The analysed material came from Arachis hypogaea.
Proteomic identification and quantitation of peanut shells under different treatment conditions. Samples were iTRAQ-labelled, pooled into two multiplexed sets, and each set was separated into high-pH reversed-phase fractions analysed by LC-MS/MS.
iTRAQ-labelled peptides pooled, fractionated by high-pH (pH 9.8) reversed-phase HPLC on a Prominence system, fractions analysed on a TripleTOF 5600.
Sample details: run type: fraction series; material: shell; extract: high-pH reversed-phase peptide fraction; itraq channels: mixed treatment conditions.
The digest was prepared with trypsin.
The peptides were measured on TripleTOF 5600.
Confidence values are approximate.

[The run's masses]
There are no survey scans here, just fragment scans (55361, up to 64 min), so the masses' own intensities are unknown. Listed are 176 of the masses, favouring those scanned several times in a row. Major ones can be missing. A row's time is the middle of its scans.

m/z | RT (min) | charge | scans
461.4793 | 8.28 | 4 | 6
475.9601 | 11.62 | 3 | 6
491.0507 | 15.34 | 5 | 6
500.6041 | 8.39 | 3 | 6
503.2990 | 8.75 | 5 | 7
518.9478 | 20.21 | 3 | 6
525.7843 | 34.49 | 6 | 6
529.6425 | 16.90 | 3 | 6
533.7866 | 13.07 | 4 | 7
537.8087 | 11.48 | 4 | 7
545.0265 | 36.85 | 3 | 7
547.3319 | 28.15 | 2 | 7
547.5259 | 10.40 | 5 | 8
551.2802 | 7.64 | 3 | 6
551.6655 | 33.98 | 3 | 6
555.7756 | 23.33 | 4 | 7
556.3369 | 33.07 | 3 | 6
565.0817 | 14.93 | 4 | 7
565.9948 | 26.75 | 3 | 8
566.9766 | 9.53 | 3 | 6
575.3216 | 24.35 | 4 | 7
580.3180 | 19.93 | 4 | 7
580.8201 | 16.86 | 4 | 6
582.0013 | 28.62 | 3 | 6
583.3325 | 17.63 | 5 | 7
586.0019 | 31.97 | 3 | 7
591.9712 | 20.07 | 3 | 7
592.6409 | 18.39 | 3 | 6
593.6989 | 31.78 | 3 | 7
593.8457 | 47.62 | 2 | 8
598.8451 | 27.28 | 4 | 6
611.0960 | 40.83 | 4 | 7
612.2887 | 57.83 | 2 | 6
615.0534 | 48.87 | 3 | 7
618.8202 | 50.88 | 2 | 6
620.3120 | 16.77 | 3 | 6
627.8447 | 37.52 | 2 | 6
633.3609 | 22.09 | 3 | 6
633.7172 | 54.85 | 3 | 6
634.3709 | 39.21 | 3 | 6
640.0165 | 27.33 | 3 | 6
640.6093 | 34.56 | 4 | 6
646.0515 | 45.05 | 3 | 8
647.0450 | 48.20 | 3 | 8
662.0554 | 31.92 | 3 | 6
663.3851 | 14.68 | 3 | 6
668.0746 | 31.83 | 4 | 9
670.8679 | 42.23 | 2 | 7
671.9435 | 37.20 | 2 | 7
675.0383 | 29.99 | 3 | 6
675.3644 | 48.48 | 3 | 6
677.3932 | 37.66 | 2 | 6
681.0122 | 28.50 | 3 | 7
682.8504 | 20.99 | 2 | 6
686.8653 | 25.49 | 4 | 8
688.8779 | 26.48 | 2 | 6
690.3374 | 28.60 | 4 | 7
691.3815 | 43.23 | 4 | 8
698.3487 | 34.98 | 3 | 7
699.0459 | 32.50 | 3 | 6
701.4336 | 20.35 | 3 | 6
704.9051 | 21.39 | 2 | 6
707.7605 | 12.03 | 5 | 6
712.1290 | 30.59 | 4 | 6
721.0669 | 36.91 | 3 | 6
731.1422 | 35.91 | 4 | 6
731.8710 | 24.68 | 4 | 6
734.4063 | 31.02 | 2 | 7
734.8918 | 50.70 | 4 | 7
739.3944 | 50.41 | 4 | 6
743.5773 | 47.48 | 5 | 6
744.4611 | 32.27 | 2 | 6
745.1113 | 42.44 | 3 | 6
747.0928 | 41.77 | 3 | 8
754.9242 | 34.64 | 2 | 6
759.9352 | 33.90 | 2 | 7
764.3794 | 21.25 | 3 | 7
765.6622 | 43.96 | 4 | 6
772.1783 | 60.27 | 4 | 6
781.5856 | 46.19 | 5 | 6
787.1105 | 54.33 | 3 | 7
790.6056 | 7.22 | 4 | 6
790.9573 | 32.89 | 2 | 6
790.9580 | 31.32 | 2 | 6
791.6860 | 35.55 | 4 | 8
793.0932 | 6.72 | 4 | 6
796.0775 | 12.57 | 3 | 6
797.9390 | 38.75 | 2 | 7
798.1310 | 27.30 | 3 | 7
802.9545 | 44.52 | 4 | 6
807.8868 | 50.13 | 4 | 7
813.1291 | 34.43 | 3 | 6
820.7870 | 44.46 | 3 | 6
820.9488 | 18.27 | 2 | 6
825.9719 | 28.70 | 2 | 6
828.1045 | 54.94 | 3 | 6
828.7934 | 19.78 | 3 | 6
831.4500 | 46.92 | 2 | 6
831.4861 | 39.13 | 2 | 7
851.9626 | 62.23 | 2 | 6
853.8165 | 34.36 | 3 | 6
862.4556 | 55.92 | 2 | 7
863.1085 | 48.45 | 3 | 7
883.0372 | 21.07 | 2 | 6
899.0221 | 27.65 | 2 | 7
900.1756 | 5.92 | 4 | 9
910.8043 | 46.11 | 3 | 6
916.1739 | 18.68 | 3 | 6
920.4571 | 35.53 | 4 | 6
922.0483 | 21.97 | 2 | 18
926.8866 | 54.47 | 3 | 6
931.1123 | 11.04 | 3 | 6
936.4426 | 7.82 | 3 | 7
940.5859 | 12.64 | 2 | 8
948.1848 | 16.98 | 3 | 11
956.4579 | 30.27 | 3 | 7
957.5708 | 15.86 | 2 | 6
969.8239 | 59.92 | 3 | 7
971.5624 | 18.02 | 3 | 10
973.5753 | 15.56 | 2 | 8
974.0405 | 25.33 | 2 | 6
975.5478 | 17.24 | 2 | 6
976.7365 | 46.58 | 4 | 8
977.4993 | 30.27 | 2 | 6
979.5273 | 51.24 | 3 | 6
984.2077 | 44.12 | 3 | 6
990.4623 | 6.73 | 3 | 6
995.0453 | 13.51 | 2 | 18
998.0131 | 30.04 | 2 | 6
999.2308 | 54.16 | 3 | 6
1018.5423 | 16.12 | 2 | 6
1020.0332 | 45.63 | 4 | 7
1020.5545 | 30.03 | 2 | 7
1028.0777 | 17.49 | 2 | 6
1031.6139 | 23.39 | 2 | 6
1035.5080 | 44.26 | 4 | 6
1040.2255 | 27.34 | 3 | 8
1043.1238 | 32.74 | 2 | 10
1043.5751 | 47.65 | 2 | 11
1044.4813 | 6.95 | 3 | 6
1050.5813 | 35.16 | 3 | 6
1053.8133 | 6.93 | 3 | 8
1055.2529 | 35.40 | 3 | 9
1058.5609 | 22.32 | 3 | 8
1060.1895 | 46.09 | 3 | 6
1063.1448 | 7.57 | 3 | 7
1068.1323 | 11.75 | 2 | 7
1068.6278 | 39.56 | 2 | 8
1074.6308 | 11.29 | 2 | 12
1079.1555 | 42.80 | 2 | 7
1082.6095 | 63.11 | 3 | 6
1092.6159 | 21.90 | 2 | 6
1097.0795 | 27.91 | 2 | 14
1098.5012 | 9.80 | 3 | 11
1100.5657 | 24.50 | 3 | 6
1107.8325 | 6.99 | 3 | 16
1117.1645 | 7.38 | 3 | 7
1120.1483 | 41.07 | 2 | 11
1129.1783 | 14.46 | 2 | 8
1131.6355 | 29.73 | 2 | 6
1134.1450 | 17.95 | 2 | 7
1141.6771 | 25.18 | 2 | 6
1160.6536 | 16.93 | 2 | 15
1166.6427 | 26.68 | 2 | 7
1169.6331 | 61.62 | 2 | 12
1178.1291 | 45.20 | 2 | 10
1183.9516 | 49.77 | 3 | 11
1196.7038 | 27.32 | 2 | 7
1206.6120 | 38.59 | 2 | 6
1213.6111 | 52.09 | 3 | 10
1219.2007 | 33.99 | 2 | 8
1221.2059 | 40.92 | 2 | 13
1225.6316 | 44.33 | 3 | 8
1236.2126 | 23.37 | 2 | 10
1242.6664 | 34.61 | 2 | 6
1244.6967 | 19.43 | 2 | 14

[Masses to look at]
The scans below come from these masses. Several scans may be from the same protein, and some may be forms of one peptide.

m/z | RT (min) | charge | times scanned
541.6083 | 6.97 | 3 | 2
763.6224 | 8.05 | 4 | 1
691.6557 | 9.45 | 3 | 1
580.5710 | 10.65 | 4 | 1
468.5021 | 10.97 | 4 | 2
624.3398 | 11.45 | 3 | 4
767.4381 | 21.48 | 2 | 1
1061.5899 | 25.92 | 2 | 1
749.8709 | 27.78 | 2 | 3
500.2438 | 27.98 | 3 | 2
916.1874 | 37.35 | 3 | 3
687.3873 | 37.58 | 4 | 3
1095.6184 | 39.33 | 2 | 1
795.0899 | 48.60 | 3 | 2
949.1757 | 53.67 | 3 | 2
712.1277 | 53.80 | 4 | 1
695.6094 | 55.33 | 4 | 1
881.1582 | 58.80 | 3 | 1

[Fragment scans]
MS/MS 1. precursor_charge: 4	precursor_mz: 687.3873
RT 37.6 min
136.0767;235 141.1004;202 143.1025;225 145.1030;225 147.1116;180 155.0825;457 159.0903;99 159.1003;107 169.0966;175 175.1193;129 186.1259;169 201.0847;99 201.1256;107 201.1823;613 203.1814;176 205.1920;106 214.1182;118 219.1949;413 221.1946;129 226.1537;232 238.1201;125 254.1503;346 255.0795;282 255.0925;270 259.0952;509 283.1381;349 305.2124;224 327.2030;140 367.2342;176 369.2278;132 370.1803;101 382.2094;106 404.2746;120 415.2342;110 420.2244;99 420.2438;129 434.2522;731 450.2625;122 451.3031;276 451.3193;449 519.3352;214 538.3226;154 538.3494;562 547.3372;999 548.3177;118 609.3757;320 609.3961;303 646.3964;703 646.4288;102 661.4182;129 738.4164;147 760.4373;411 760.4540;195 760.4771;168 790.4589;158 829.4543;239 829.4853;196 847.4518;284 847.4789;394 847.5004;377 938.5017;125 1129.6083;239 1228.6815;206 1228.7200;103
Annotation: 451.32 -> y(1)+ +K[iTRAQ8plex] | 538.35 -> y(2)+ +S | 609.40 -> y(3)+ +A | 738.42 -> y(4)+ +E | 938.50 -> y(6)+ +AE | 434.25 -> b(1)+ +[iTRAQ8plex]-E | 547.34 -> b(2)+ +L | 646.40 -> b(3)+ +V | 760.45 -> b(4)+ +N | 847.48 -> b(5)+ +S | 1129.61 -> b(8)+ +PAN | 1228.68 -> b(9)+ +V | 829.49 -> b(5)-H2O+ | 519.34 -> a(2)+ | 254.15 -> internal-PGV | 283.14 -> internal-PAN | 327.20 -> internal-LVN | 367.23 -> internal-PGVL | 382.21 -> internal-PANV | 305.21 -> intact tag
Potential peptides:
  [iTRAQ8plex]-ELVNSPANVLTPGVLAEEASK[iTRAQ8plex] [high]
Source protein: Cytosol aminopeptidase domain-containing protein (Ahy_A01g001368, A0A445EN18)

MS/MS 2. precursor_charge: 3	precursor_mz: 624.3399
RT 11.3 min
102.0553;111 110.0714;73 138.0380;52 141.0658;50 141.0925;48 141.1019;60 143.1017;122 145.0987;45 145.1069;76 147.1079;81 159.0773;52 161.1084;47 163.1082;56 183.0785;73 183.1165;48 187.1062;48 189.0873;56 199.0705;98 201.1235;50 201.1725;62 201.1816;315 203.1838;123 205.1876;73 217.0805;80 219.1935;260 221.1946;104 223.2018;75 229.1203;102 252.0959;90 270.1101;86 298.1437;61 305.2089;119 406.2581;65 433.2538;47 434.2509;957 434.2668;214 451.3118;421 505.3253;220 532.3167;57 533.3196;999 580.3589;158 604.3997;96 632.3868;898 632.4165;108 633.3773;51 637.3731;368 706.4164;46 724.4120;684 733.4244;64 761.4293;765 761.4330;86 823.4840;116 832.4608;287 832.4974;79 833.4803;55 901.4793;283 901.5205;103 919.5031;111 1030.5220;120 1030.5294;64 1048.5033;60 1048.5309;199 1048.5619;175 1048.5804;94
Annotation: 451.31 -> y(1)+ +K[iTRAQ8plex] | 580.36 -> y(2)+ +E | 637.37 -> y(3)+ +G | 724.41 -> y(4)+ +S | 823.48 -> y(5)+ +V | 434.25 -> b(1)+ +[iTRAQ8plex]-E | 533.32 -> b(2)+ +V | 632.39 -> b(3)+ +V | 761.43 -> b(4)+ +E | 832.46 -> b(5)+ +A | 919.50 -> b(6)+ +S | 1048.53 -> b(7)+ +E | 706.42 -> y(4)-H2O+ | 901.48 -> b(6)-H2O+ | 1030.53 -> b(7)-H2O+ | 406.26 -> a(1)+ | 505.33 -> a(2)+ | 604.40 -> a(3)+ | 187.11 -> internal-VS | 189.09 -> internal-SE-CO | 199.07 -> internal-SE-H2O | 217.08 -> internal-SE | 102.06 -> imm(E) | 305.21 -> intact tag
Potential peptides:
  [iTRAQ8plex]-EVVEASEVSGEK[iTRAQ8plex] [high]
Source protein: Cytosol aminopeptidase domain-containing protein (Ahy_A01g001368, A0A445EN18)

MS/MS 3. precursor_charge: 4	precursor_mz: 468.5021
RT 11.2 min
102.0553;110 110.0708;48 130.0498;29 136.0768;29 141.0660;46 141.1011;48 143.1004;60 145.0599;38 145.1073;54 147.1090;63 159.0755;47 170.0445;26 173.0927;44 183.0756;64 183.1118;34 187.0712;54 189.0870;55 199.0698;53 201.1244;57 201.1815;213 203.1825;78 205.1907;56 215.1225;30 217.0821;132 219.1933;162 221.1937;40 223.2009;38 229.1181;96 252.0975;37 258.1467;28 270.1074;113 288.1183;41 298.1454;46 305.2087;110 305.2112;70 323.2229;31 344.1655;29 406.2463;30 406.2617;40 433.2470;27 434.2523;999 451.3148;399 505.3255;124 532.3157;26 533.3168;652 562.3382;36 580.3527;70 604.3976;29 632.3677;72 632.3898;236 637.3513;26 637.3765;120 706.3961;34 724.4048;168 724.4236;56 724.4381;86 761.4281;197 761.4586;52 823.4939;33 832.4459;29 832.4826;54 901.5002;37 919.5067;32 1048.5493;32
The same neutral mass as scan 2, at another charge and at about the same time. Shared peaks include that scan's b(4)+, b(6)+, b(7)+, y(1)+, y(2)+, y(3)+, y(4)+ and y(5)+.
Annotation: 451.31 -> y(1)+ +K[iTRAQ8plex] | 580.35 -> y(2)+ +E | 637.38 -> y(3)+ +G | 724.42 -> y(4)+ +S | 823.49 -> y(5)+ +V | 434.25 -> b(1)+ +[iTRAQ8plex]-E | 533.32 -> b(2)+ +V | 632.39 -> b(3)+ +V | 761.43 -> b(4)+ +E | 832.48 -> b(5)+ +A | 919.51 -> b(6)+ +S | 1048.55 -> b(7)+ +E | 562.34 -> y(2)-H2O+ | 706.40 -> y(4)-H2O+ | 901.50 -> b(6)-H2O+ | 406.26 -> a(1)+ | 505.33 -> a(2)+ | 604.40 -> a(3)+ | 141.07 -> internal-AS-H2O | 145.06 -> internal-SG | 159.08 -> internal-AS | 187.07 -> internal-GE | 189.09 -> internal-SE-CO | 199.07 -> internal-SE-H2O | 201.12 -> internal-VE-CO | 217.08 -> internal-SE | 229.12 -> internal-VE | 270.11 -> internal-EAS-H2O | 288.12 -> internal-EAS | 102.06 -> imm(E) | 305.21 -> intact tag
Potential peptides:
  [iTRAQ8plex]-EVVEASEVSGEK[iTRAQ8plex] [high]
Source protein: Cytosol aminopeptidase domain-containing protein (Ahy_A01g001368, A0A445EN18)

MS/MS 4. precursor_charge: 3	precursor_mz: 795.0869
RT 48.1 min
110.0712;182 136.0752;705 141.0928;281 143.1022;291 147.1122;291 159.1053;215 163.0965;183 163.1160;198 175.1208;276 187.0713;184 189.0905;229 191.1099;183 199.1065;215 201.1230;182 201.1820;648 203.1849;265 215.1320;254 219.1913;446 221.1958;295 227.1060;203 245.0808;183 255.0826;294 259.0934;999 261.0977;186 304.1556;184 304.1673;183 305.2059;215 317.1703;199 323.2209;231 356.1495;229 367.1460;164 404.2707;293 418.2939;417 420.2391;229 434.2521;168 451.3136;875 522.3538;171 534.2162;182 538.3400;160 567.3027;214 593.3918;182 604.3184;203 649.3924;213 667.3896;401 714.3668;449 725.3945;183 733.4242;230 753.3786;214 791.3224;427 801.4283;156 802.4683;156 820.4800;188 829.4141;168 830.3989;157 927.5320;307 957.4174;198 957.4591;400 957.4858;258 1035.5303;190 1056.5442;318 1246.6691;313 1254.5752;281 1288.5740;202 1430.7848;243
Annotation: 451.31 -> y(1)+ +K[iTRAQ8plex] | 538.34 -> y(2)+ +S | 667.39 -> y(3)+ +E | 927.53 -> y(5)+ +FL | 420.24 -> b(1)+ +[iTRAQ8plex]-D | 567.30 -> b(2)+ +F | 714.37 -> b(3)+ +F | 829.41 -> b(4)+ +N[Deamidated] | 957.46 -> b(5)+ +Q | 1056.54 -> b(6)+ +V | 649.39 -> y(3)-H2O+ | 1254.58 -> b(8)-H2O+
Potential peptides:
  [iTRAQ8plex]-DFFN[Deamidated]QVESLAFLESK[iTRAQ8plex] [medium]
  [iTRAQ8plex]-DFFNQ[Deamidated]VESLAFLESK[iTRAQ8plex] [very low]
Too few site-determining ions to place the modification firmly.
Source protein: Dolichyl-diphosphooligosaccharide--protein glycosyltransferase subunit 2 (Ahy_A02g009127, A0A445EFV7)

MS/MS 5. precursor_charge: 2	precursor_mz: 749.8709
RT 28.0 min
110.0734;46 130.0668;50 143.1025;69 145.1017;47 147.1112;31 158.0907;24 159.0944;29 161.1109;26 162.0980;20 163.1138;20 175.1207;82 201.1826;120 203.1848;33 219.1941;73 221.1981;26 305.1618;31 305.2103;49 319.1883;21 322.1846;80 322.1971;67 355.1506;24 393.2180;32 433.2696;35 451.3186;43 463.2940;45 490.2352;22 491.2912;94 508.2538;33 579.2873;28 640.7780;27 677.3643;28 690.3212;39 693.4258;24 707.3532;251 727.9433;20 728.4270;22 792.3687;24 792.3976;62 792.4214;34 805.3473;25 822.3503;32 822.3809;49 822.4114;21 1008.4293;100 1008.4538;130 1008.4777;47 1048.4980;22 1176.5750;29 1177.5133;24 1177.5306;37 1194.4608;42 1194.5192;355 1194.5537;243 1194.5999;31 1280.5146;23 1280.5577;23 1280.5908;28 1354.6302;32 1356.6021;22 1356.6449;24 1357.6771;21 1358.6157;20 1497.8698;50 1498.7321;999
Annotation: 175.12 -> y(1)+ +R | 322.18 -> y(2)+ +F | 579.29 -> y(4)+ +QE | 707.35 -> y(5)+ +Q | 822.38 -> y(6)+ +D | 1008.45 -> y(7)+ +W | 491.29 -> b(1)+ +[iTRAQ8plex]-W | 677.36 -> b(2)+ +W | 792.40 -> b(3)+ +D | 1048.50 -> b(5)+ +QQ | 158.09 -> y(1)-NH3+ | 305.16 -> y(2)-NH3+ | 690.32 -> y(5)-NH3+ | 805.35 -> y(6)-NH3+ | 463.29 -> a(1)+ | 1498.73 -> prec+ | 159.09 -> imm(W) | 305.21 -> intact tag
Potential peptides:
  [iTRAQ8plex]-WWDQQEFR [high]
Source protein: Xyloglucan endotransglucosylase/hydrolase (Ahy_B06g084386, A0A444YRT1)

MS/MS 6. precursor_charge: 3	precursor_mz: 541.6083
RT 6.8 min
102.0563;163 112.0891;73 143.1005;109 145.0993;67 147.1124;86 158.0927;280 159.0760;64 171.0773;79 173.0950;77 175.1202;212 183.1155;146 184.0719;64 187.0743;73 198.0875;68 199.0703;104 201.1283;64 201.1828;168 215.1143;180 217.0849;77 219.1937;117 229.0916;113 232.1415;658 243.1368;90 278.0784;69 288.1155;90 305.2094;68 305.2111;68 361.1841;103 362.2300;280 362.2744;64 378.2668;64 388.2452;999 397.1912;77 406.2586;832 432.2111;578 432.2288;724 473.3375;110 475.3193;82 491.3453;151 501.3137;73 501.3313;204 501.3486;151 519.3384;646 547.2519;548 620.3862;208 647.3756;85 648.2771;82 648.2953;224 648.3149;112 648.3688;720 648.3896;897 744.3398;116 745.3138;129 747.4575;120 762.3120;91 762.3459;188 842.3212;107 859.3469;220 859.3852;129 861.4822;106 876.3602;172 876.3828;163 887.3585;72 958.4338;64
Annotation: 175.12 -> y(1)+ +R | 232.14 -> y(2)+ +G | 361.18 -> y(3)+ +E | 547.25 -> y(5)+ +DA | 648.30 -> y(6)+ +T | 762.35 -> y(7)+ +N | 876.38 -> y(8)+ +N | 406.26 -> b(1)+ +[iTRAQ8plex]-T | 519.34 -> b(2)+ +I | 648.39 -> b(3)+ +E | 747.46 -> b(4)+ +V | 158.09 -> y(1)-NH3+ | 215.11 -> y(2)-NH3+ | 744.34 -> y(7)-H2O+ | 745.31 -> y(7)-NH3+ | 859.35 -> y(8)-NH3+ | 958.43 -> y(9)-NH3+ | 501.33 -> b(2)-H2O+ | 378.27 -> a(1)+ | 491.35 -> a(2)+ | 620.39 -> a(3)+ | 229.09 -> internal-NN | 243.14 -> internal-IE | 102.06 -> imm(E) | 305.21 -> intact tag
Potential peptides:
  [iTRAQ8plex]-TIEVNNTDAEGR [high]
Source protein: Cytosol aminopeptidase domain-containing protein (Ahy_A01g001368, A0A445EN18)

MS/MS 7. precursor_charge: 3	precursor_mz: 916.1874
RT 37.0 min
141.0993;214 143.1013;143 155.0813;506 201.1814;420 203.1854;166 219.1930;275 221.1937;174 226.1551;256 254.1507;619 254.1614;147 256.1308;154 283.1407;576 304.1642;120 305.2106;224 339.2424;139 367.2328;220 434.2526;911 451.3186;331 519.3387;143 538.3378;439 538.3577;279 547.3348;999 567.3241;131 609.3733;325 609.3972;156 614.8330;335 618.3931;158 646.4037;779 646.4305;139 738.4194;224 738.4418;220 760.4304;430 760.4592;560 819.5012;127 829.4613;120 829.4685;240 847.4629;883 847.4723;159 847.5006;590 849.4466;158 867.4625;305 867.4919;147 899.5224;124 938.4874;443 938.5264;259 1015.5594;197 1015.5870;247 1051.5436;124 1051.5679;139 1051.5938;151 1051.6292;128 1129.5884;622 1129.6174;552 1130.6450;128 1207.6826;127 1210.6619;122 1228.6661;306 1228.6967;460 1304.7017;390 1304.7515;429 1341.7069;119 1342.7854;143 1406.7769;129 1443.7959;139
The same neutral mass as scan 1, in a different charge state. Shared peaks include that scan's b(4)+, b(5)+, b(8)+, b(9)+, y(1)+, y(2)+, y(3)+ and y(4)+.
Annotation: 451.32 -> y(1)+ +K[iTRAQ8plex] | 538.36 -> y(2)+ +S | 609.40 -> y(3)+ +A | 738.42 -> y(4)+ +E | 867.46 -> y(5)+ +E | 938.53 -> y(6)+ +A | 1051.59 -> y(7)+ +L | 1207.68 -> y(9)+ +GV | 1304.75 -> y(10)+ +P | 434.25 -> b(1)+ +[iTRAQ8plex]-E | 547.33 -> b(2)+ +L | 646.40 -> b(3)+ +V | 760.46 -> b(4)+ +N | 847.47 -> b(5)+ +S | 1015.56 -> b(7)+ +PA | 1129.62 -> b(8)+ +N | 1228.70 -> b(9)+ +V | 849.45 -> y(5)-H2O+ | 567.32 -> y(8)-NH3++ | 829.47 -> b(5)-H2O+ | 1210.66 -> b(9)-H2O+ | 519.34 -> a(2)+ | 155.08 -> internal-PG | 254.15 -> internal-PGV | 256.13 -> internal-SPA | 283.14 -> internal-PAN | 367.23 -> internal-PGVL | 305.21 -> intact tag
Potential peptides:
  [iTRAQ8plex]-ELVNSPANVLTPGVLAEEASK[iTRAQ8plex] [high]
Source protein: Cytosol aminopeptidase domain-containing protein (Ahy_A01g001368, A0A445EN18)

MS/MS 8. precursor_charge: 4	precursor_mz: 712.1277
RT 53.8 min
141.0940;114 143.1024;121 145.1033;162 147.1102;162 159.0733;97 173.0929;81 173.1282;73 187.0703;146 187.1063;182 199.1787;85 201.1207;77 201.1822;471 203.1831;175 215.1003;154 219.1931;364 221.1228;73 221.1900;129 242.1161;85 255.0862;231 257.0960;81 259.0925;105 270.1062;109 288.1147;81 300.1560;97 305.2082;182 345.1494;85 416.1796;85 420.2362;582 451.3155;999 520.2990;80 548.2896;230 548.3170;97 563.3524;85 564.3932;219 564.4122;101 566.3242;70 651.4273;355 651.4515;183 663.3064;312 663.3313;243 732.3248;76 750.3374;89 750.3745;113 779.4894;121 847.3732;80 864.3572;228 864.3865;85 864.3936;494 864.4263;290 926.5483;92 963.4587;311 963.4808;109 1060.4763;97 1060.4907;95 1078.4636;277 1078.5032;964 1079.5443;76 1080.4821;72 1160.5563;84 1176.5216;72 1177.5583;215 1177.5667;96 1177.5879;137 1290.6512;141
Annotation: 451.32 -> y(1)+ +K[iTRAQ8plex] | 564.39 -> y(2)+ +I | 651.43 -> y(3)+ +S | 779.49 -> y(4)+ +Q | 926.55 -> y(5)+ +F | 420.24 -> b(1)+ +[iTRAQ8plex]-D | 548.29 -> b(2)+ +Q | 663.33 -> b(3)+ +D | 750.34 -> b(4)+ +S | 864.39 -> b(5)+ +N | 963.46 -> b(6)+ +V | 1078.50 -> b(7)+ +D | 1177.57 -> b(8)+ +V | 1290.65 -> b(9)+ +L | 847.37 -> b(5)-NH3+ | 1060.49 -> b(7)-H2O+ | 1160.56 -> b(8)-NH3+ | 520.30 -> a(2)+ | 159.07 -> internal-TG | 173.13 -> internal-SI-CO | 187.07 -> internal-AD | 187.11 -> internal-VD-CO | 201.12 -> internal-SI | 215.10 -> internal-VD | 270.11 -> internal-DAT-H2O | 288.11 -> internal-DAT | 305.21 -> intact tag
Potential peptides:
  [iTRAQ8plex]-DQDSNVDVLLADATGTFQSIK[iTRAQ8plex] [high]
Source protein: Dolichyl-diphosphooligosaccharide--protein glycosyltransferase subunit 2 (Ahy_A02g009127, A0A445EFV7)

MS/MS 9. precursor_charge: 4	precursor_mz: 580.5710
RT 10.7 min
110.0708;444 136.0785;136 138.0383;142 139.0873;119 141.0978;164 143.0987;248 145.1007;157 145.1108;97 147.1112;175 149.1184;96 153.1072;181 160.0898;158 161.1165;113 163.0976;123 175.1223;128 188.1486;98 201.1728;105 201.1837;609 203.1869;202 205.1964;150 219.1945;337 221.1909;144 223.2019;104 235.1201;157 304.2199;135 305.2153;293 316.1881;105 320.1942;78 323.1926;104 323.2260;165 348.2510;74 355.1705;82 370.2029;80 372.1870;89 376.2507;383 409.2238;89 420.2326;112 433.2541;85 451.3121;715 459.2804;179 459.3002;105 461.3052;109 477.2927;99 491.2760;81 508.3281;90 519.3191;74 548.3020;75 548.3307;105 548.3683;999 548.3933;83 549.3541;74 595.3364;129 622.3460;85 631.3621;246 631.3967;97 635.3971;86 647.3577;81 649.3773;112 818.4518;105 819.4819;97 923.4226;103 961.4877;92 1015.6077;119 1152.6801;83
Annotation: 451.31 -> y(1)+ +K[iTRAQ8plex] | 548.37 -> y(2)+ +P | 635.40 -> y(3)+ +S | 376.25 -> b(1)+ +[iTRAQ8plex]-A | 477.29 -> b(2)+ +T | 548.33 -> b(3)+ +A | 649.38 -> b(4)+ +T | 819.48 -> b(6)+ +LG | 459.28 -> b(2)-H2O+ | 631.36 -> b(4)-H2O+ | 1015.61 -> b(8)-H2O+ | 348.25 -> a(1)+ | 110.07 -> imm(H)
Potential peptides:
  [iTRAQ8plex]-ATATLGLTHPSNTDSPK[iTRAQ8plex] [high]
Source protein: Cytosol aminopeptidase domain-containing protein (Ahy_A01g001368, A0A445EN18)

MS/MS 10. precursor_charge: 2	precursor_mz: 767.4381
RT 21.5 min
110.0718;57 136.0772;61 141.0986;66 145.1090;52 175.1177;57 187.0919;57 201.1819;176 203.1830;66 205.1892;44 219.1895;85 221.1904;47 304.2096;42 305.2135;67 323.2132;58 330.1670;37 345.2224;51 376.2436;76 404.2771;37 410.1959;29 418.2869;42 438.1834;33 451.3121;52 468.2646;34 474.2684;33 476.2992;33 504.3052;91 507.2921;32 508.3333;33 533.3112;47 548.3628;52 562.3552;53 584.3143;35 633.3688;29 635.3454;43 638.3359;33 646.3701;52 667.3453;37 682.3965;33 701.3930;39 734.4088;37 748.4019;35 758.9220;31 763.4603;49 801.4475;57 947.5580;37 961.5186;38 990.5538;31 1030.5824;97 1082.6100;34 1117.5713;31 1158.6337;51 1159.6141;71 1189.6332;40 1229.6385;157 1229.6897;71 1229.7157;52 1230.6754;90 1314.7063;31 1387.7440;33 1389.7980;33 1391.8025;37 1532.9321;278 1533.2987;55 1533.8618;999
Annotation: 175.12 -> y(1)+ +R | 345.22 -> y(3)+ +AV | 474.27 -> y(4)+ +E | 701.39 -> y(6)+ +QV | 1030.58 -> y(9)+ +MVV | 1158.63 -> y(10)+ +Q | 376.24 -> b(1)+ +[iTRAQ8plex]-A | 504.31 -> b(2)+ +Q | 635.35 -> b(3)+ +M | 734.41 -> b(4)+ +V | 1189.63 -> b(8)+ | 758.92 -> prec-NH3++ | 1533.86 -> prec+ | 305.21 -> intact tag
Potential peptides:
  [iTRAQ8plex]-AQMVVQVEAVR [fairly high]
Source protein: Nucleoid-associated protein (Ahy_B01g055178, A0A445AVD1)

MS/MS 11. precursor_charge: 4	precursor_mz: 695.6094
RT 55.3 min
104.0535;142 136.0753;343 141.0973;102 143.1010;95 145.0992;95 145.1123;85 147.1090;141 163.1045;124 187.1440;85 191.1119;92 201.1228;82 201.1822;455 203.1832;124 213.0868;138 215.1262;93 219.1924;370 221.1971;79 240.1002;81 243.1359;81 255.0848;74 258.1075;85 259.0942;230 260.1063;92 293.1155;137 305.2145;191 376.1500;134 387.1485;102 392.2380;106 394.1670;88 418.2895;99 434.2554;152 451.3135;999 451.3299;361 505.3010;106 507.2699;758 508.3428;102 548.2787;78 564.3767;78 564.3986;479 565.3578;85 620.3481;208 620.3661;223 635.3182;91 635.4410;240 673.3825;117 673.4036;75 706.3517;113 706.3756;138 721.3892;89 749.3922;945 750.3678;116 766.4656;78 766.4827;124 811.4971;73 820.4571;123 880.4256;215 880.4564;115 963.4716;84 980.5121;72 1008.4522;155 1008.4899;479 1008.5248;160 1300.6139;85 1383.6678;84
Annotation: 451.31 -> y(1)+ +K[iTRAQ8plex] | 564.40 -> y(2)+ +L | 635.44 -> y(3)+ +A | 766.48 -> y(4)+ +M | 392.24 -> b(1)+ +[iTRAQ8plex]-S | 507.27 -> b(2)+ +D | 620.35 -> b(3)+ +L | 749.39 -> b(4)+ +E | 880.43 -> b(5)+ +M | 1008.49 -> b(6)+ +Q | 1300.61 -> b(8)+ +YE | 1383.67 -> b(9)-H2O+ | 258.11 -> internal-QE | 260.11 -> internal-MQ | 387.15 -> internal-QEE | 104.05 -> imm(M) | 136.08 -> imm(Y)
Potential peptides:
  [iTRAQ8plex]-SDLEMQYETLQEELMALK[iTRAQ8plex] [high]
Source protein: Keratin, type I cytoskeletal 9 (KRT9, P35527, Homo sapiens) (or a close relative), a common contaminant

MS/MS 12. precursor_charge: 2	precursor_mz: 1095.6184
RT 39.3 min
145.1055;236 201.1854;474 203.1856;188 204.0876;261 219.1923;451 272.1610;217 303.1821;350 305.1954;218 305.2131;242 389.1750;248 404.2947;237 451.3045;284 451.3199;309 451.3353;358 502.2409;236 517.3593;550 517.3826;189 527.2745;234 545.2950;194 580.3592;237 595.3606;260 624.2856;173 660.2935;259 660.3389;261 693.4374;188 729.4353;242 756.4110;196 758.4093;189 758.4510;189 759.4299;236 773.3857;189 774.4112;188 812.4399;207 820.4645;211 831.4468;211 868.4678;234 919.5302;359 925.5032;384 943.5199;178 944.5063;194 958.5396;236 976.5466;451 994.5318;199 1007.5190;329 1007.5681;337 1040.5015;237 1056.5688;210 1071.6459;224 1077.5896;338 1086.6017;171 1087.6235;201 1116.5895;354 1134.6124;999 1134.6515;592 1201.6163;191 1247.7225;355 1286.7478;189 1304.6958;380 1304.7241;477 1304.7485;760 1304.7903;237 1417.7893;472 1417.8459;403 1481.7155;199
Annotation: 451.32 -> y(1)+ +K[iTRAQ8plex] | 580.36 -> y(2)+ +E | 693.44 -> y(3)+ +L | 919.53 -> y(5)+ +PE | 976.55 -> y(6)+ +G | 1077.59 -> y(7)+ +T | 1134.61 -> y(8)+ +G | 1247.72 -> y(9)+ +L | 1304.72 -> y(10)+ +G | 1417.85 -> y(11)+ +I | 272.16 -> b(3)+ +SAL | 545.30 -> b(6)+ +SSV | 943.52 -> b(10)+ | 958.54 -> y(6)-H2O+ | 1286.75 -> y(10)-H2O+ | 1007.57 -> y(17)-H2O++ | 527.27 -> b(6)-H2O+ | 868.47 -> b(9)-H2O+ | 925.50 -> b(10)-H2O+ | 1086.60 -> prec-H2O++ | 305.21 -> intact tag
Potential peptides:
  SALSSVDIIGLGTGPELEK[iTRAQ8plex] [high]
Source protein: Cytosol aminopeptidase domain-containing protein (Ahy_A01g001368, A0A445EN18)

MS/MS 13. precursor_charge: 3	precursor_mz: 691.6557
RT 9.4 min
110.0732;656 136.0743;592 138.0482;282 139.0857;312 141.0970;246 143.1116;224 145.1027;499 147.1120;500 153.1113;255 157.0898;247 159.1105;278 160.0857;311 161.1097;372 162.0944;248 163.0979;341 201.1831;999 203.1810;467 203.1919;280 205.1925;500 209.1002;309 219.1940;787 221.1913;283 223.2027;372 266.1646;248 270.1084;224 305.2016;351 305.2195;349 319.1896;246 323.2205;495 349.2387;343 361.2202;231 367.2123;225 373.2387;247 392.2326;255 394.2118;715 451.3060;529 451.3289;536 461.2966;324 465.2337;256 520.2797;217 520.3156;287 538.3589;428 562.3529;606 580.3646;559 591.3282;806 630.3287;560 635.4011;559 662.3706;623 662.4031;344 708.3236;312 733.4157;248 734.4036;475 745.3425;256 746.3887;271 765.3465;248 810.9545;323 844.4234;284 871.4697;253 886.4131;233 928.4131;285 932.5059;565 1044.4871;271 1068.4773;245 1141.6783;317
Annotation: 361.22 -> y(3)+ +SVR | 630.33 -> y(6)+ +GPD | 745.34 -> y(7)+ +N[Deamidated] | 844.42 -> y(8)+ +V | 1044.49 -> y(10)+ +AE | 708.32 -> b(3)+ +[iTRAQ8plex]-C[Carbamidomethyl]QD | 765.35 -> b(4)+ +G | 928.41 -> b(5)+ +Y | 136.07 -> imm(Y)
Potential peptides:
  [iTRAQ8plex]-C[Carbamidomethyl]QDGYTAEVN[Deamidated]GPDSVR [fairly high]
Source protein: Inosine/uridine-preferring nucleoside hydrolase domain-containing protein (Ahy_B01g055782, A0A445AX82)

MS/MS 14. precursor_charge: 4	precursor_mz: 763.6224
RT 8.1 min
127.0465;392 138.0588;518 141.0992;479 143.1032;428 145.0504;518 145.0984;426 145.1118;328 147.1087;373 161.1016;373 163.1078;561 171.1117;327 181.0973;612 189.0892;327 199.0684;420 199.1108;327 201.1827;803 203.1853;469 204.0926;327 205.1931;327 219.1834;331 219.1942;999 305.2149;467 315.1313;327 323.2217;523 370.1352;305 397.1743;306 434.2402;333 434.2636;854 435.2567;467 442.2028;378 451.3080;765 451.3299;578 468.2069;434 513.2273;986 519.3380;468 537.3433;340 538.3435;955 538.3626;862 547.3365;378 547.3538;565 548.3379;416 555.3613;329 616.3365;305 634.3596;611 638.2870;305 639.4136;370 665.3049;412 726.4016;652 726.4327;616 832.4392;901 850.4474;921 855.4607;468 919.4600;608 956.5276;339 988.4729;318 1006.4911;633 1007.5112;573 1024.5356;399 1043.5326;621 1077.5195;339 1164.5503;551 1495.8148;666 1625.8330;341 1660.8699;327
Annotation: 451.31 -> y(1)+ +K[iTRAQ8plex] | 538.34 -> y(2)+ +S | 726.43 -> y(4)+ +ST | 855.46 -> y(5)+ +E | 956.53 -> y(6)+ +T | 1043.53 -> y(7)+ +S | 434.26 -> b(1)+ +[iTRAQ8plex]-E | 547.34 -> b(2)+ +L | 634.36 -> b(3)+ +S | 850.45 -> b(5)+ +ES | 832.44 -> b(5)-H2O+ | 919.46 -> b(6)-H2O+ | 1006.49 -> b(7)-H2O+ | 1077.52 -> b(8)-H2O+ | 1164.55 -> b(9)-H2O+ | 519.34 -> a(2)+ | 513.23 -> internal-PTENA
Potential peptides:
  [iTRAQ8plex]-ELSESSSASENAPTENASTESTSK[iTRAQ8plex] [fairly high]
Source protein: E3 ubiquitin-protein ligase (Ahy_A04g019817, A0A445DGL9)

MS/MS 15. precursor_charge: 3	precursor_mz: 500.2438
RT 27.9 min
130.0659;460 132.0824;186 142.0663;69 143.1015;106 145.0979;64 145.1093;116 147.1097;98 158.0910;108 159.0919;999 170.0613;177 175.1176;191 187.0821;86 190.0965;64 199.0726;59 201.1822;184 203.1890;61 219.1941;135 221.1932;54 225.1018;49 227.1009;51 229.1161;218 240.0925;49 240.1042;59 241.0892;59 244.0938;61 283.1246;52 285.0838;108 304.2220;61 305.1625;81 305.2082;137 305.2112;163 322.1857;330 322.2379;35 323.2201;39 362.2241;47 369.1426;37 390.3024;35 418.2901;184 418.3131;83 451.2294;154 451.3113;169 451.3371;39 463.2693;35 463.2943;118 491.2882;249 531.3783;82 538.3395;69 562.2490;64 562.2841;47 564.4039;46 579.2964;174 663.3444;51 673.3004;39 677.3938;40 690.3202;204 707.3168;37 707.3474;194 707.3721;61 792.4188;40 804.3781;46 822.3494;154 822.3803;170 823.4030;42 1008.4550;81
The same neutral mass as scan 5, in a different charge state and at about the same time. Shared peaks include that scan's b(1)+, y(1)+, y(2)+, y(4)+, y(5)+, y(6)+ and y(7)+.
Annotation: 175.12 -> y(1)+ +R | 322.19 -> y(2)+ +F | 451.23 -> y(3)+ +E | 579.30 -> y(4)+ +Q | 707.35 -> y(5)+ +Q | 822.38 -> y(6)+ +D | 1008.46 -> y(7)+ +W | 491.29 -> b(1)+ +[iTRAQ8plex]-W | 158.09 -> y(1)-NH3+ | 305.16 -> y(2)-NH3+ | 690.32 -> y(5)-NH3+ | 804.38 -> y(6)-H2O+ | 463.29 -> a(1)+ | 244.09 -> internal-DQ | 159.09 -> imm(W) | 305.21 -> intact tag
Potential peptides:
  [iTRAQ8plex]-WWDQQEFR [high]
Source protein: Xyloglucan endotransglucosylase/hydrolase (Ahy_B06g084386, A0A444YRT1)

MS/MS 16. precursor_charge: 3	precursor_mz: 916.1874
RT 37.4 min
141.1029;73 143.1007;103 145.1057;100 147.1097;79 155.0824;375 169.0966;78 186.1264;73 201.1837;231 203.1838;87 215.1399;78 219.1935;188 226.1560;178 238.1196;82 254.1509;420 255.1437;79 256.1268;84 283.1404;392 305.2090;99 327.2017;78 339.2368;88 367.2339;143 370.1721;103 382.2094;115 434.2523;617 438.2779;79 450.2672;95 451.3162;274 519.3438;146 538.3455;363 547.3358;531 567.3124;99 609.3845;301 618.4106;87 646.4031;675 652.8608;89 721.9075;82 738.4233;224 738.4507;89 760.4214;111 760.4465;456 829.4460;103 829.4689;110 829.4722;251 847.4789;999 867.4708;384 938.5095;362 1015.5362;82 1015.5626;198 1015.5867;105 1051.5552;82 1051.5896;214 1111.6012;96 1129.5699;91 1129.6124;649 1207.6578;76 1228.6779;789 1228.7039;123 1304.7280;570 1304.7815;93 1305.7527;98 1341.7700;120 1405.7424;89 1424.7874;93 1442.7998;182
The same precursor as scan 7 and at about the same time. Shared peaks include that scan's y(1)+, y(2)+, y(3)+, y(4)+, y(5)+, y(6)+, y(7)+ and y(10)+.
Annotation: 451.32 -> y(1)+ +K[iTRAQ8plex] | 538.35 -> y(2)+ +S | 609.38 -> y(3)+ +A | 738.42 -> y(4)+ +E | 867.47 -> y(5)+ +E | 938.51 -> y(6)+ +A | 1051.59 -> y(7)+ +L | 1304.73 -> y(10)+ +PGV | 652.86 -> y(10)++ | 434.25 -> b(1)+ +[iTRAQ8plex]-E | 547.34 -> b(2)+ +L | 646.40 -> b(3)+ +V | 760.45 -> b(4)+ +N | 847.48 -> b(5)+ +S | 1015.56 -> b(7)+ +PA | 1129.61 -> b(8)+ +N | 1228.68 -> b(9)+ +V | 1341.77 -> b(10)+ +L | 1442.80 -> b(11)+ +T | 567.31 -> y(8)-NH3++ | 829.47 -> b(5)-H2O+ | 1111.60 -> b(8)-H2O+ | 1424.79 -> b(11)-H2O+ | 519.34 -> a(2)+ | 618.41 -> a(3)+ | 141.10 -> internal-PA-CO | 155.08 -> internal-PG | 169.10 -> internal-PA | 215.14 -> internal-LT | 238.12 -> internal-SPA-H2O | 254.15 -> internal-PGV | 256.13 -> internal-SPA | 283.14 -> internal-PAN | 327.20 -> internal-LVN | 367.23 -> internal-PGVL | 370.17 -> internal-NSPA | 382.21 -> internal-PANV | 305.21 -> intact tag
Potential peptides:
  [iTRAQ8plex]-ELVNSPANVLTPGVLAEEASK[iTRAQ8plex] [high]
Source protein: Cytosol aminopeptidase domain-containing protein (Ahy_A01g001368, A0A445EN18)

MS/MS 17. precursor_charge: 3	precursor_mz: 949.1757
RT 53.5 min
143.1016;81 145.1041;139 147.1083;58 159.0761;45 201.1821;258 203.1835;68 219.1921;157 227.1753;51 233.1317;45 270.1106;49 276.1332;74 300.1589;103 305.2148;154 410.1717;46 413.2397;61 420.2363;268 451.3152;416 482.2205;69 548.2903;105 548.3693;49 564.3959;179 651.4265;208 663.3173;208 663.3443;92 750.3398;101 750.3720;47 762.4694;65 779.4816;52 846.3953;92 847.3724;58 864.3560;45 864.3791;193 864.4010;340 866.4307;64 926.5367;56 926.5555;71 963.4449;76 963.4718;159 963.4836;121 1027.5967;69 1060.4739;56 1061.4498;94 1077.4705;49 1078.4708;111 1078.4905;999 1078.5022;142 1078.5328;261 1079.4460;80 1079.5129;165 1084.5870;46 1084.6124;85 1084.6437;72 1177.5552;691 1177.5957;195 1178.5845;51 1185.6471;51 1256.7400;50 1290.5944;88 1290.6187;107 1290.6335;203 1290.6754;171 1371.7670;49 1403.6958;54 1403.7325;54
Same neutral mass as scan 8, at another charge and at about the same time. Shared peaks include scan 8's b(7)+, b(8)+, b(9)+, y(1)+, y(2)+, y(3)+, y(4)+ and y(5)+.
Annotation: 451.32 -> y(1)+ +K[iTRAQ8plex] | 564.40 -> y(2)+ +I | 651.43 -> y(3)+ +S | 779.48 -> y(4)+ +Q | 926.56 -> y(5)+ +F | 1027.60 -> y(6)+ +T | 1084.64 -> y(7)+ +G | 1185.65 -> y(8)+ +T | 1256.74 -> y(9)+ +A | 1371.77 -> y(10)+ +D | 420.24 -> b(1)+ +[iTRAQ8plex]-D | 548.29 -> b(2)+ +Q | 663.32 -> b(3)+ +D | 750.37 -> b(4)+ +S | 864.40 -> b(5)+ +N | 963.47 -> b(6)+ +V | 1078.49 -> b(7)+ +D | 1177.56 -> b(8)+ +V | 1290.63 -> b(9)+ +L | 1403.73 -> b(10)+ +L | 762.47 -> y(4)-NH3+ | 846.40 -> b(5)-H2O+ | 847.37 -> b(5)-NH3+ | 1060.47 -> b(7)-H2O+ | 1061.45 -> b(7)-NH3+ | 159.08 -> internal-TG | 227.18 -> internal-LL | 276.13 -> internal-FQ | 413.24 -> internal-LLAD
Potential peptides:
  [iTRAQ8plex]-DQDSNVDVLLADATGTFQSIK[iTRAQ8plex] [high]
Source protein: Dolichyl-diphosphooligosaccharide--protein glycosyltransferase subunit 2 (Ahy_A02g009127, A0A445EFV7)

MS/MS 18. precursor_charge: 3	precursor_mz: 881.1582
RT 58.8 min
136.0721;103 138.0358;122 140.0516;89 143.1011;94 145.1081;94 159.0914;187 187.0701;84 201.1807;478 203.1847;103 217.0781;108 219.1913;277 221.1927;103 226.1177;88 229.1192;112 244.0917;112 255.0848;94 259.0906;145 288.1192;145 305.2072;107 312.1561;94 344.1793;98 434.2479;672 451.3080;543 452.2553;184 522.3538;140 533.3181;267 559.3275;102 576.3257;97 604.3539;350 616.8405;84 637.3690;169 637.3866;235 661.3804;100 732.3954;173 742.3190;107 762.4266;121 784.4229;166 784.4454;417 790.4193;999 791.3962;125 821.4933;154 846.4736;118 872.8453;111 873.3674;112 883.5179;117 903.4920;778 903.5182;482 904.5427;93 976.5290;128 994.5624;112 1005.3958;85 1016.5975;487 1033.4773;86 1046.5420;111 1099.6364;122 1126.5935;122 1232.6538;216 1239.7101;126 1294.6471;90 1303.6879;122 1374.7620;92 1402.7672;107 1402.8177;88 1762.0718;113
Annotation: 451.31 -> y(1)+ +K[iTRAQ8plex] | 637.39 -> y(3)+ +GE | 784.45 -> y(4)+ +F | 883.52 -> y(5)+ +V | 1126.59 -> y(7)+ +DQ | 1239.71 -> y(8)+ +I | 434.25 -> b(1)+ +[iTRAQ8plex]-E | 533.32 -> b(2)+ +V | 604.35 -> b(3)+ +A | 661.38 -> b(4)+ +G | 790.42 -> b(5)+ +E | 903.52 -> b(6)+ +L | 1016.60 -> b(7)+ +I | 1232.65 -> b(9)+ +TD | 1303.69 -> b(10)+ +A | 1402.77 -> b(11)+ +V | 994.56 -> y(6)-NH3+ | 1046.54 -> y(17)-NH3++ | 1099.64 -> b(8)-H2O+ | 762.43 -> a(5)+ | 1374.76 -> a(11)+ | 187.07 -> internal-GE | 244.09 -> internal-DQ | 288.12 -> internal-TDA
Potential peptides:
  [iTRAQ8plex]-EVAGELITDAVIDQVFGEK[iTRAQ8plex] [high]
Source protein: DUF1682 family protein (Ahy_B04g069257, A0A444ZCB5)

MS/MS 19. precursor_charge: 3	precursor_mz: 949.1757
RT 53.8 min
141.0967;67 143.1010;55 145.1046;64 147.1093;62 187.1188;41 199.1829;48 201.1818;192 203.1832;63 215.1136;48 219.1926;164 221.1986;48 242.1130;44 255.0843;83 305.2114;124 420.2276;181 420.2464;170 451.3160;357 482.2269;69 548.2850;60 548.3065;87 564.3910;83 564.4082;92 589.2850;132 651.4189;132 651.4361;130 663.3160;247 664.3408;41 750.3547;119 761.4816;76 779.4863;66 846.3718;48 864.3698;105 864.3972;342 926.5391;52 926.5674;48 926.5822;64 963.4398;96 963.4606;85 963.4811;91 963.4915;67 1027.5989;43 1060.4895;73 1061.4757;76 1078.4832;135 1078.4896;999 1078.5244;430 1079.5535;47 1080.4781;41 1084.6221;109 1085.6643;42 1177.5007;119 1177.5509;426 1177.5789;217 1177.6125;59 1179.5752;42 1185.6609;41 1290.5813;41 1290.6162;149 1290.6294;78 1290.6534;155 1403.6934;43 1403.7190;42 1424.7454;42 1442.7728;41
The same precursor as scan 17 and at about the same time. Recurring here: scan 17's y(1)+, y(2)+, y(3)+, y(4)+, y(5)+, y(6)+, y(7)+ and y(8)+.
Annotation: 451.32 -> y(1)+ +K[iTRAQ8plex] | 564.41 -> y(2)+ +I | 651.44 -> y(3)+ +S | 779.49 -> y(4)+ +Q | 926.57 -> y(5)+ +F | 1027.60 -> y(6)+ +T | 1084.62 -> y(7)+ +G | 1185.66 -> y(8)+ +T | 1442.77 -> y(11)+ +ADA | 420.25 -> b(1)+ +[iTRAQ8plex]-D | 548.31 -> b(2)+ +Q | 663.32 -> b(3)+ +D | 750.35 -> b(4)+ +S | 864.40 -> b(5)+ +N | 963.46 -> b(6)+ +V | 1078.49 -> b(7)+ +D | 1177.55 -> b(8)+ +V | 1290.65 -> b(9)+ +L | 1403.72 -> b(10)+ +L | 761.48 -> y(4)-H2O+ | 1424.75 -> y(11)-H2O+ | 1060.49 -> b(7)-H2O+ | 1061.48 -> b(7)-NH3+ | 305.21 -> intact tag
Potential peptides:
  [iTRAQ8plex]-DQDSNVDVLLADATGTFQSIK[iTRAQ8plex] [high]
Source protein: Dolichyl-diphosphooligosaccharide--protein glycosyltransferase subunit 2 (Ahy_A02g009127, A0A445EFV7)

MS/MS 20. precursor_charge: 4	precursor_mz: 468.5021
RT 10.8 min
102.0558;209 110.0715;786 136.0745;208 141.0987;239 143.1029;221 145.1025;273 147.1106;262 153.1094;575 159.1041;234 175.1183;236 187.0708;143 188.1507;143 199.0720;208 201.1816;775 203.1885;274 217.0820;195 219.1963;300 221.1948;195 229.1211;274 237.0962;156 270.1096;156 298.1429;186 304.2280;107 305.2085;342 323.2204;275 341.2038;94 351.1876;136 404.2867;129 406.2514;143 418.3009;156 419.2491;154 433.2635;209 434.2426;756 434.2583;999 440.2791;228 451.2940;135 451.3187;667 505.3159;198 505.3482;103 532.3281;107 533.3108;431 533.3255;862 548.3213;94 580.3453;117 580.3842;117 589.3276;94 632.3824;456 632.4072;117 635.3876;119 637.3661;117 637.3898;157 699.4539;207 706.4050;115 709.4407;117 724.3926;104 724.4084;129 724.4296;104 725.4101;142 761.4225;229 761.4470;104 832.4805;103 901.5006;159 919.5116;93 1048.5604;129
Same precursor as scan 3 and at about the same time. Shared peaks include scan 3's b(3)+, b(4)+, b(5)+, b(6)+, b(7)+, y(1)+, y(3)+ and y(4)+.
Annotation: 451.32 -> y(1)+ +K[iTRAQ8plex] | 637.39 -> y(3)+ +GE | 724.41 -> y(4)+ +S | 434.26 -> b(1)+ +[iTRAQ8plex]-E | 533.33 -> b(2)+ +V | 632.38 -> b(3)+ +V | 761.42 -> b(4)+ +E | 832.48 -> b(5)+ +A | 919.51 -> b(6)+ +S | 1048.56 -> b(7)+ +E | 706.41 -> y(4)-H2O+ | 901.50 -> b(6)-H2O+ | 102.06 -> imm(E)
Potential peptides:
  [iTRAQ8plex]-EVVEASEVSGEK[iTRAQ8plex] [high]
Source protein: Cytosol aminopeptidase domain-containing protein (Ahy_A01g001368, A0A445EN18)

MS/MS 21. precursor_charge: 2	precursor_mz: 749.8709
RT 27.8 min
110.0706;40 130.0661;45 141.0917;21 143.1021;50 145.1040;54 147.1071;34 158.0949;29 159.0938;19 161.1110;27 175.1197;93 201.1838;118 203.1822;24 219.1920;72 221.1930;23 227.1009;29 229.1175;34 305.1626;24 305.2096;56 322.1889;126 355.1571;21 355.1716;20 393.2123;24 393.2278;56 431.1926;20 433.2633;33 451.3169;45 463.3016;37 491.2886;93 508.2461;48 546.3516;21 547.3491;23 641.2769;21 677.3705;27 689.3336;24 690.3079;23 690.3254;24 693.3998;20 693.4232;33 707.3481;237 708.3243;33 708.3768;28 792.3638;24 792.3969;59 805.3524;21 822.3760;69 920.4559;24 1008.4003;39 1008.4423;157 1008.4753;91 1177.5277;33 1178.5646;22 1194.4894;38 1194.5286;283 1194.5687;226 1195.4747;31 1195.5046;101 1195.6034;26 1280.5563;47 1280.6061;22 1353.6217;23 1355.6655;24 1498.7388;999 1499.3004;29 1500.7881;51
Same precursor as scan 5 and at about the same time. The peaks in common include that scan's b(1)+, b(2)+, b(3)+, y(1)+, y(2)+, y(5)+, y(6)+ and y(7)+.
Annotation: 175.12 -> y(1)+ +R | 322.19 -> y(2)+ +F | 707.35 -> y(5)+ +QQE | 822.38 -> y(6)+ +D | 1008.44 -> y(7)+ +W | 491.29 -> b(1)+ +[iTRAQ8plex]-W | 677.37 -> b(2)+ +W | 792.40 -> b(3)+ +D | 920.46 -> b(4)+ +Q | 158.09 -> y(1)-NH3+ | 305.16 -> y(2)-NH3+ | 689.33 -> y(5)-H2O+ | 690.33 -> y(5)-NH3+ | 805.35 -> y(6)-NH3+ | 463.30 -> a(1)+ | 1498.74 -> prec+ | 159.09 -> imm(W) | 305.21 -> intact tag
Potential peptides:
  [iTRAQ8plex]-WWDQQEFR [high]
Source protein: Xyloglucan endotransglucosylase/hydrolase (Ahy_B06g084386, A0A444YRT1)

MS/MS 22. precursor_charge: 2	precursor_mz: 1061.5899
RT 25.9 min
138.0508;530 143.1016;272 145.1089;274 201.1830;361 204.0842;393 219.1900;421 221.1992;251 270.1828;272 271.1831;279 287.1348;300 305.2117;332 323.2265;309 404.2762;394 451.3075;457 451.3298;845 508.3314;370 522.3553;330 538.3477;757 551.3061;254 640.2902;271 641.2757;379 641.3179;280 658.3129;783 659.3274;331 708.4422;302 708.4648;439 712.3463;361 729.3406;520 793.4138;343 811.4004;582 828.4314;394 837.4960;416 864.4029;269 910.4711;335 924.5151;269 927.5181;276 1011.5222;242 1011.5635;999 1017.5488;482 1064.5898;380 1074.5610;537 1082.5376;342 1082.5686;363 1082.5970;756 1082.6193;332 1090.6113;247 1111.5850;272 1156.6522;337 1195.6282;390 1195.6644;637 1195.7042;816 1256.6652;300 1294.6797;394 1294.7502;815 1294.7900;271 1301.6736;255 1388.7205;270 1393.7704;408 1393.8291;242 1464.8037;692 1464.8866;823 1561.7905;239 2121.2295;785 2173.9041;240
Annotation: 538.35 -> y(2)+ +SK[iTRAQ8plex] | 708.46 -> y(4)+ +GL | 837.50 -> y(5)+ +E | 924.52 -> y(6)+ +S | 1011.56 -> y(7)+ +S | 1082.60 -> y(8)+ +A | 1195.66 -> y(9)+ +L | 1294.75 -> y(10)+ +V | 1393.83 -> y(11)+ +V | 1464.89 -> y(12)+ +A | 287.13 -> b(3)+ +SAQ | 658.31 -> b(7)+ | 729.34 -> b(8)+ +A | 828.43 -> b(9)+ +V | 1064.59 -> y(8)-H2O+ | 811.40 -> b(9)-NH3+ | 910.47 -> b(10)-NH3+ | 270.18 -> internal-VAV | 305.21 -> intact tag
Potential peptides:
  SAQASNVAVVLASSEGLSK[iTRAQ8plex] [high]
Source protein: Cytosol aminopeptidase domain-containing protein (Ahy_A01g001368, A0A445EN18)

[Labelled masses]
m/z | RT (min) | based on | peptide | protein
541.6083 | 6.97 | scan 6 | [iTRAQ8plex]-TIEVNNTDAEGR | Cytosol aminopeptidase domain-containing protein (A0A445EN18)
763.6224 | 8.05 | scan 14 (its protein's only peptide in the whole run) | [iTRAQ8plex]-ELSESSSASENAPTENASTESTSK[iTRAQ8plex] | E3 ubiquitin-protein ligase (A0A445DGL9) (rests on one peptide)
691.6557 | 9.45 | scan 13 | [iTRAQ8plex]-C[Carbamidomethyl]QDGYTAEVN[Deamidated]GPDSVR | Inosine/uridine-preferring nucleoside hydrolase domain-containing protein (A0A445AX82)
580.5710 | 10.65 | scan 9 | [iTRAQ8plex]-ATATLGLTHPSNTDSPK[iTRAQ8plex] | Cytosol aminopeptidase domain-containing protein (A0A445EN18)
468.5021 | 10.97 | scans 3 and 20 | [iTRAQ8plex]-EVVEASEVSGEK[iTRAQ8plex] | Cytosol aminopeptidase domain-containing protein (A0A445EN18)
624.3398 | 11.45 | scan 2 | [iTRAQ8plex]-EVVEASEVSGEK[iTRAQ8plex] | Cytosol aminopeptidase domain-containing protein (A0A445EN18)
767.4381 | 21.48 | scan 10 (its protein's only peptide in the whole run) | [iTRAQ8plex]-AQMVVQVEAVR | Nucleoid-associated protein (A0A445AVD1) (rests on one peptide)
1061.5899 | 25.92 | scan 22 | SAQASNVAVVLASSEGLSK[iTRAQ8plex] | Cytosol aminopeptidase domain-containing protein (A0A445EN18)
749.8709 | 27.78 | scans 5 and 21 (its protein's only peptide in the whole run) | [iTRAQ8plex]-WWDQQEFR | Xyloglucan endotransglucosylase/hydrolase (A0A444YRT1) (rests on one peptide)
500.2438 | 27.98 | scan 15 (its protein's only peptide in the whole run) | [iTRAQ8plex]-WWDQQEFR | Xyloglucan endotransglucosylase/hydrolase (A0A444YRT1) (rests on one peptide)
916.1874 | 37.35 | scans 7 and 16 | [iTRAQ8plex]-ELVNSPANVLTPGVLAEEASK[iTRAQ8plex] | Cytosol aminopeptidase domain-containing protein (A0A445EN18)
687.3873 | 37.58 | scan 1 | [iTRAQ8plex]-ELVNSPANVLTPGVLAEEASK[iTRAQ8plex] | Cytosol aminopeptidase domain-containing protein (A0A445EN18)
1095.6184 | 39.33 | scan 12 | SALSSVDIIGLGTGPELEK[iTRAQ8plex] | Cytosol aminopeptidase domain-containing protein (A0A445EN18)
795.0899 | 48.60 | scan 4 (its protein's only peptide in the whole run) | [iTRAQ8plex]-DFFN[Deamidated]QVESLAFLESK[iTRAQ8plex] (site uncertain) | Dolichyl-diphosphooligosaccharide--protein glycosyltransferase subunit 2 (A0A445EFV7) (rests on one peptide)
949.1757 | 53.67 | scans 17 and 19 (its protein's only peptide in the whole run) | [iTRAQ8plex]-DQDSNVDVLLADATGTFQSIK[iTRAQ8plex] | Dolichyl-diphosphooligosaccharide--protein glycosyltransferase subunit 2 (A0A445EFV7) (rests on one peptide)
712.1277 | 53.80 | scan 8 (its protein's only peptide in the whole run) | [iTRAQ8plex]-DQDSNVDVLLADATGTFQSIK[iTRAQ8plex] | Dolichyl-diphosphooligosaccharide--protein glycosyltransferase subunit 2 (A0A445EFV7) (rests on one peptide)
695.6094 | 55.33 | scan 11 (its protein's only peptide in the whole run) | [iTRAQ8plex]-SDLEMQYETLQEELMALK[iTRAQ8plex] | KRT9 of Homo sapiens (or a close relative), a contaminant (rests on one peptide)
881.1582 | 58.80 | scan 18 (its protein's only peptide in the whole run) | [iTRAQ8plex]-EVAGELITDAVIDQVFGEK[iTRAQ8plex] | DUF1682 family protein (A0A444ZCB5) (rests on one peptide)

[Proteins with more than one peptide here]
- Scans 1, 2, 3, 6, 7, 9, 12, 16, 20 and 22: 6 peptides of Cytosol aminopeptidase domain-containing protein (Ahy_A01g001368, A0A445EN18). These scans cover residues 54-70, 178-196, 227-245, 262-282, 421-432 and 481-492 of its 576 residues.
- Scans 4, 8, 17 and 19: 2 peptides of Dolichyl-diphosphooligosaccharide--protein glycosyltransferase subunit 2 (Ahy_A02g009127, A0A445EFV7). These scans cover residues 150-170 and 300-314 of its 736 residues.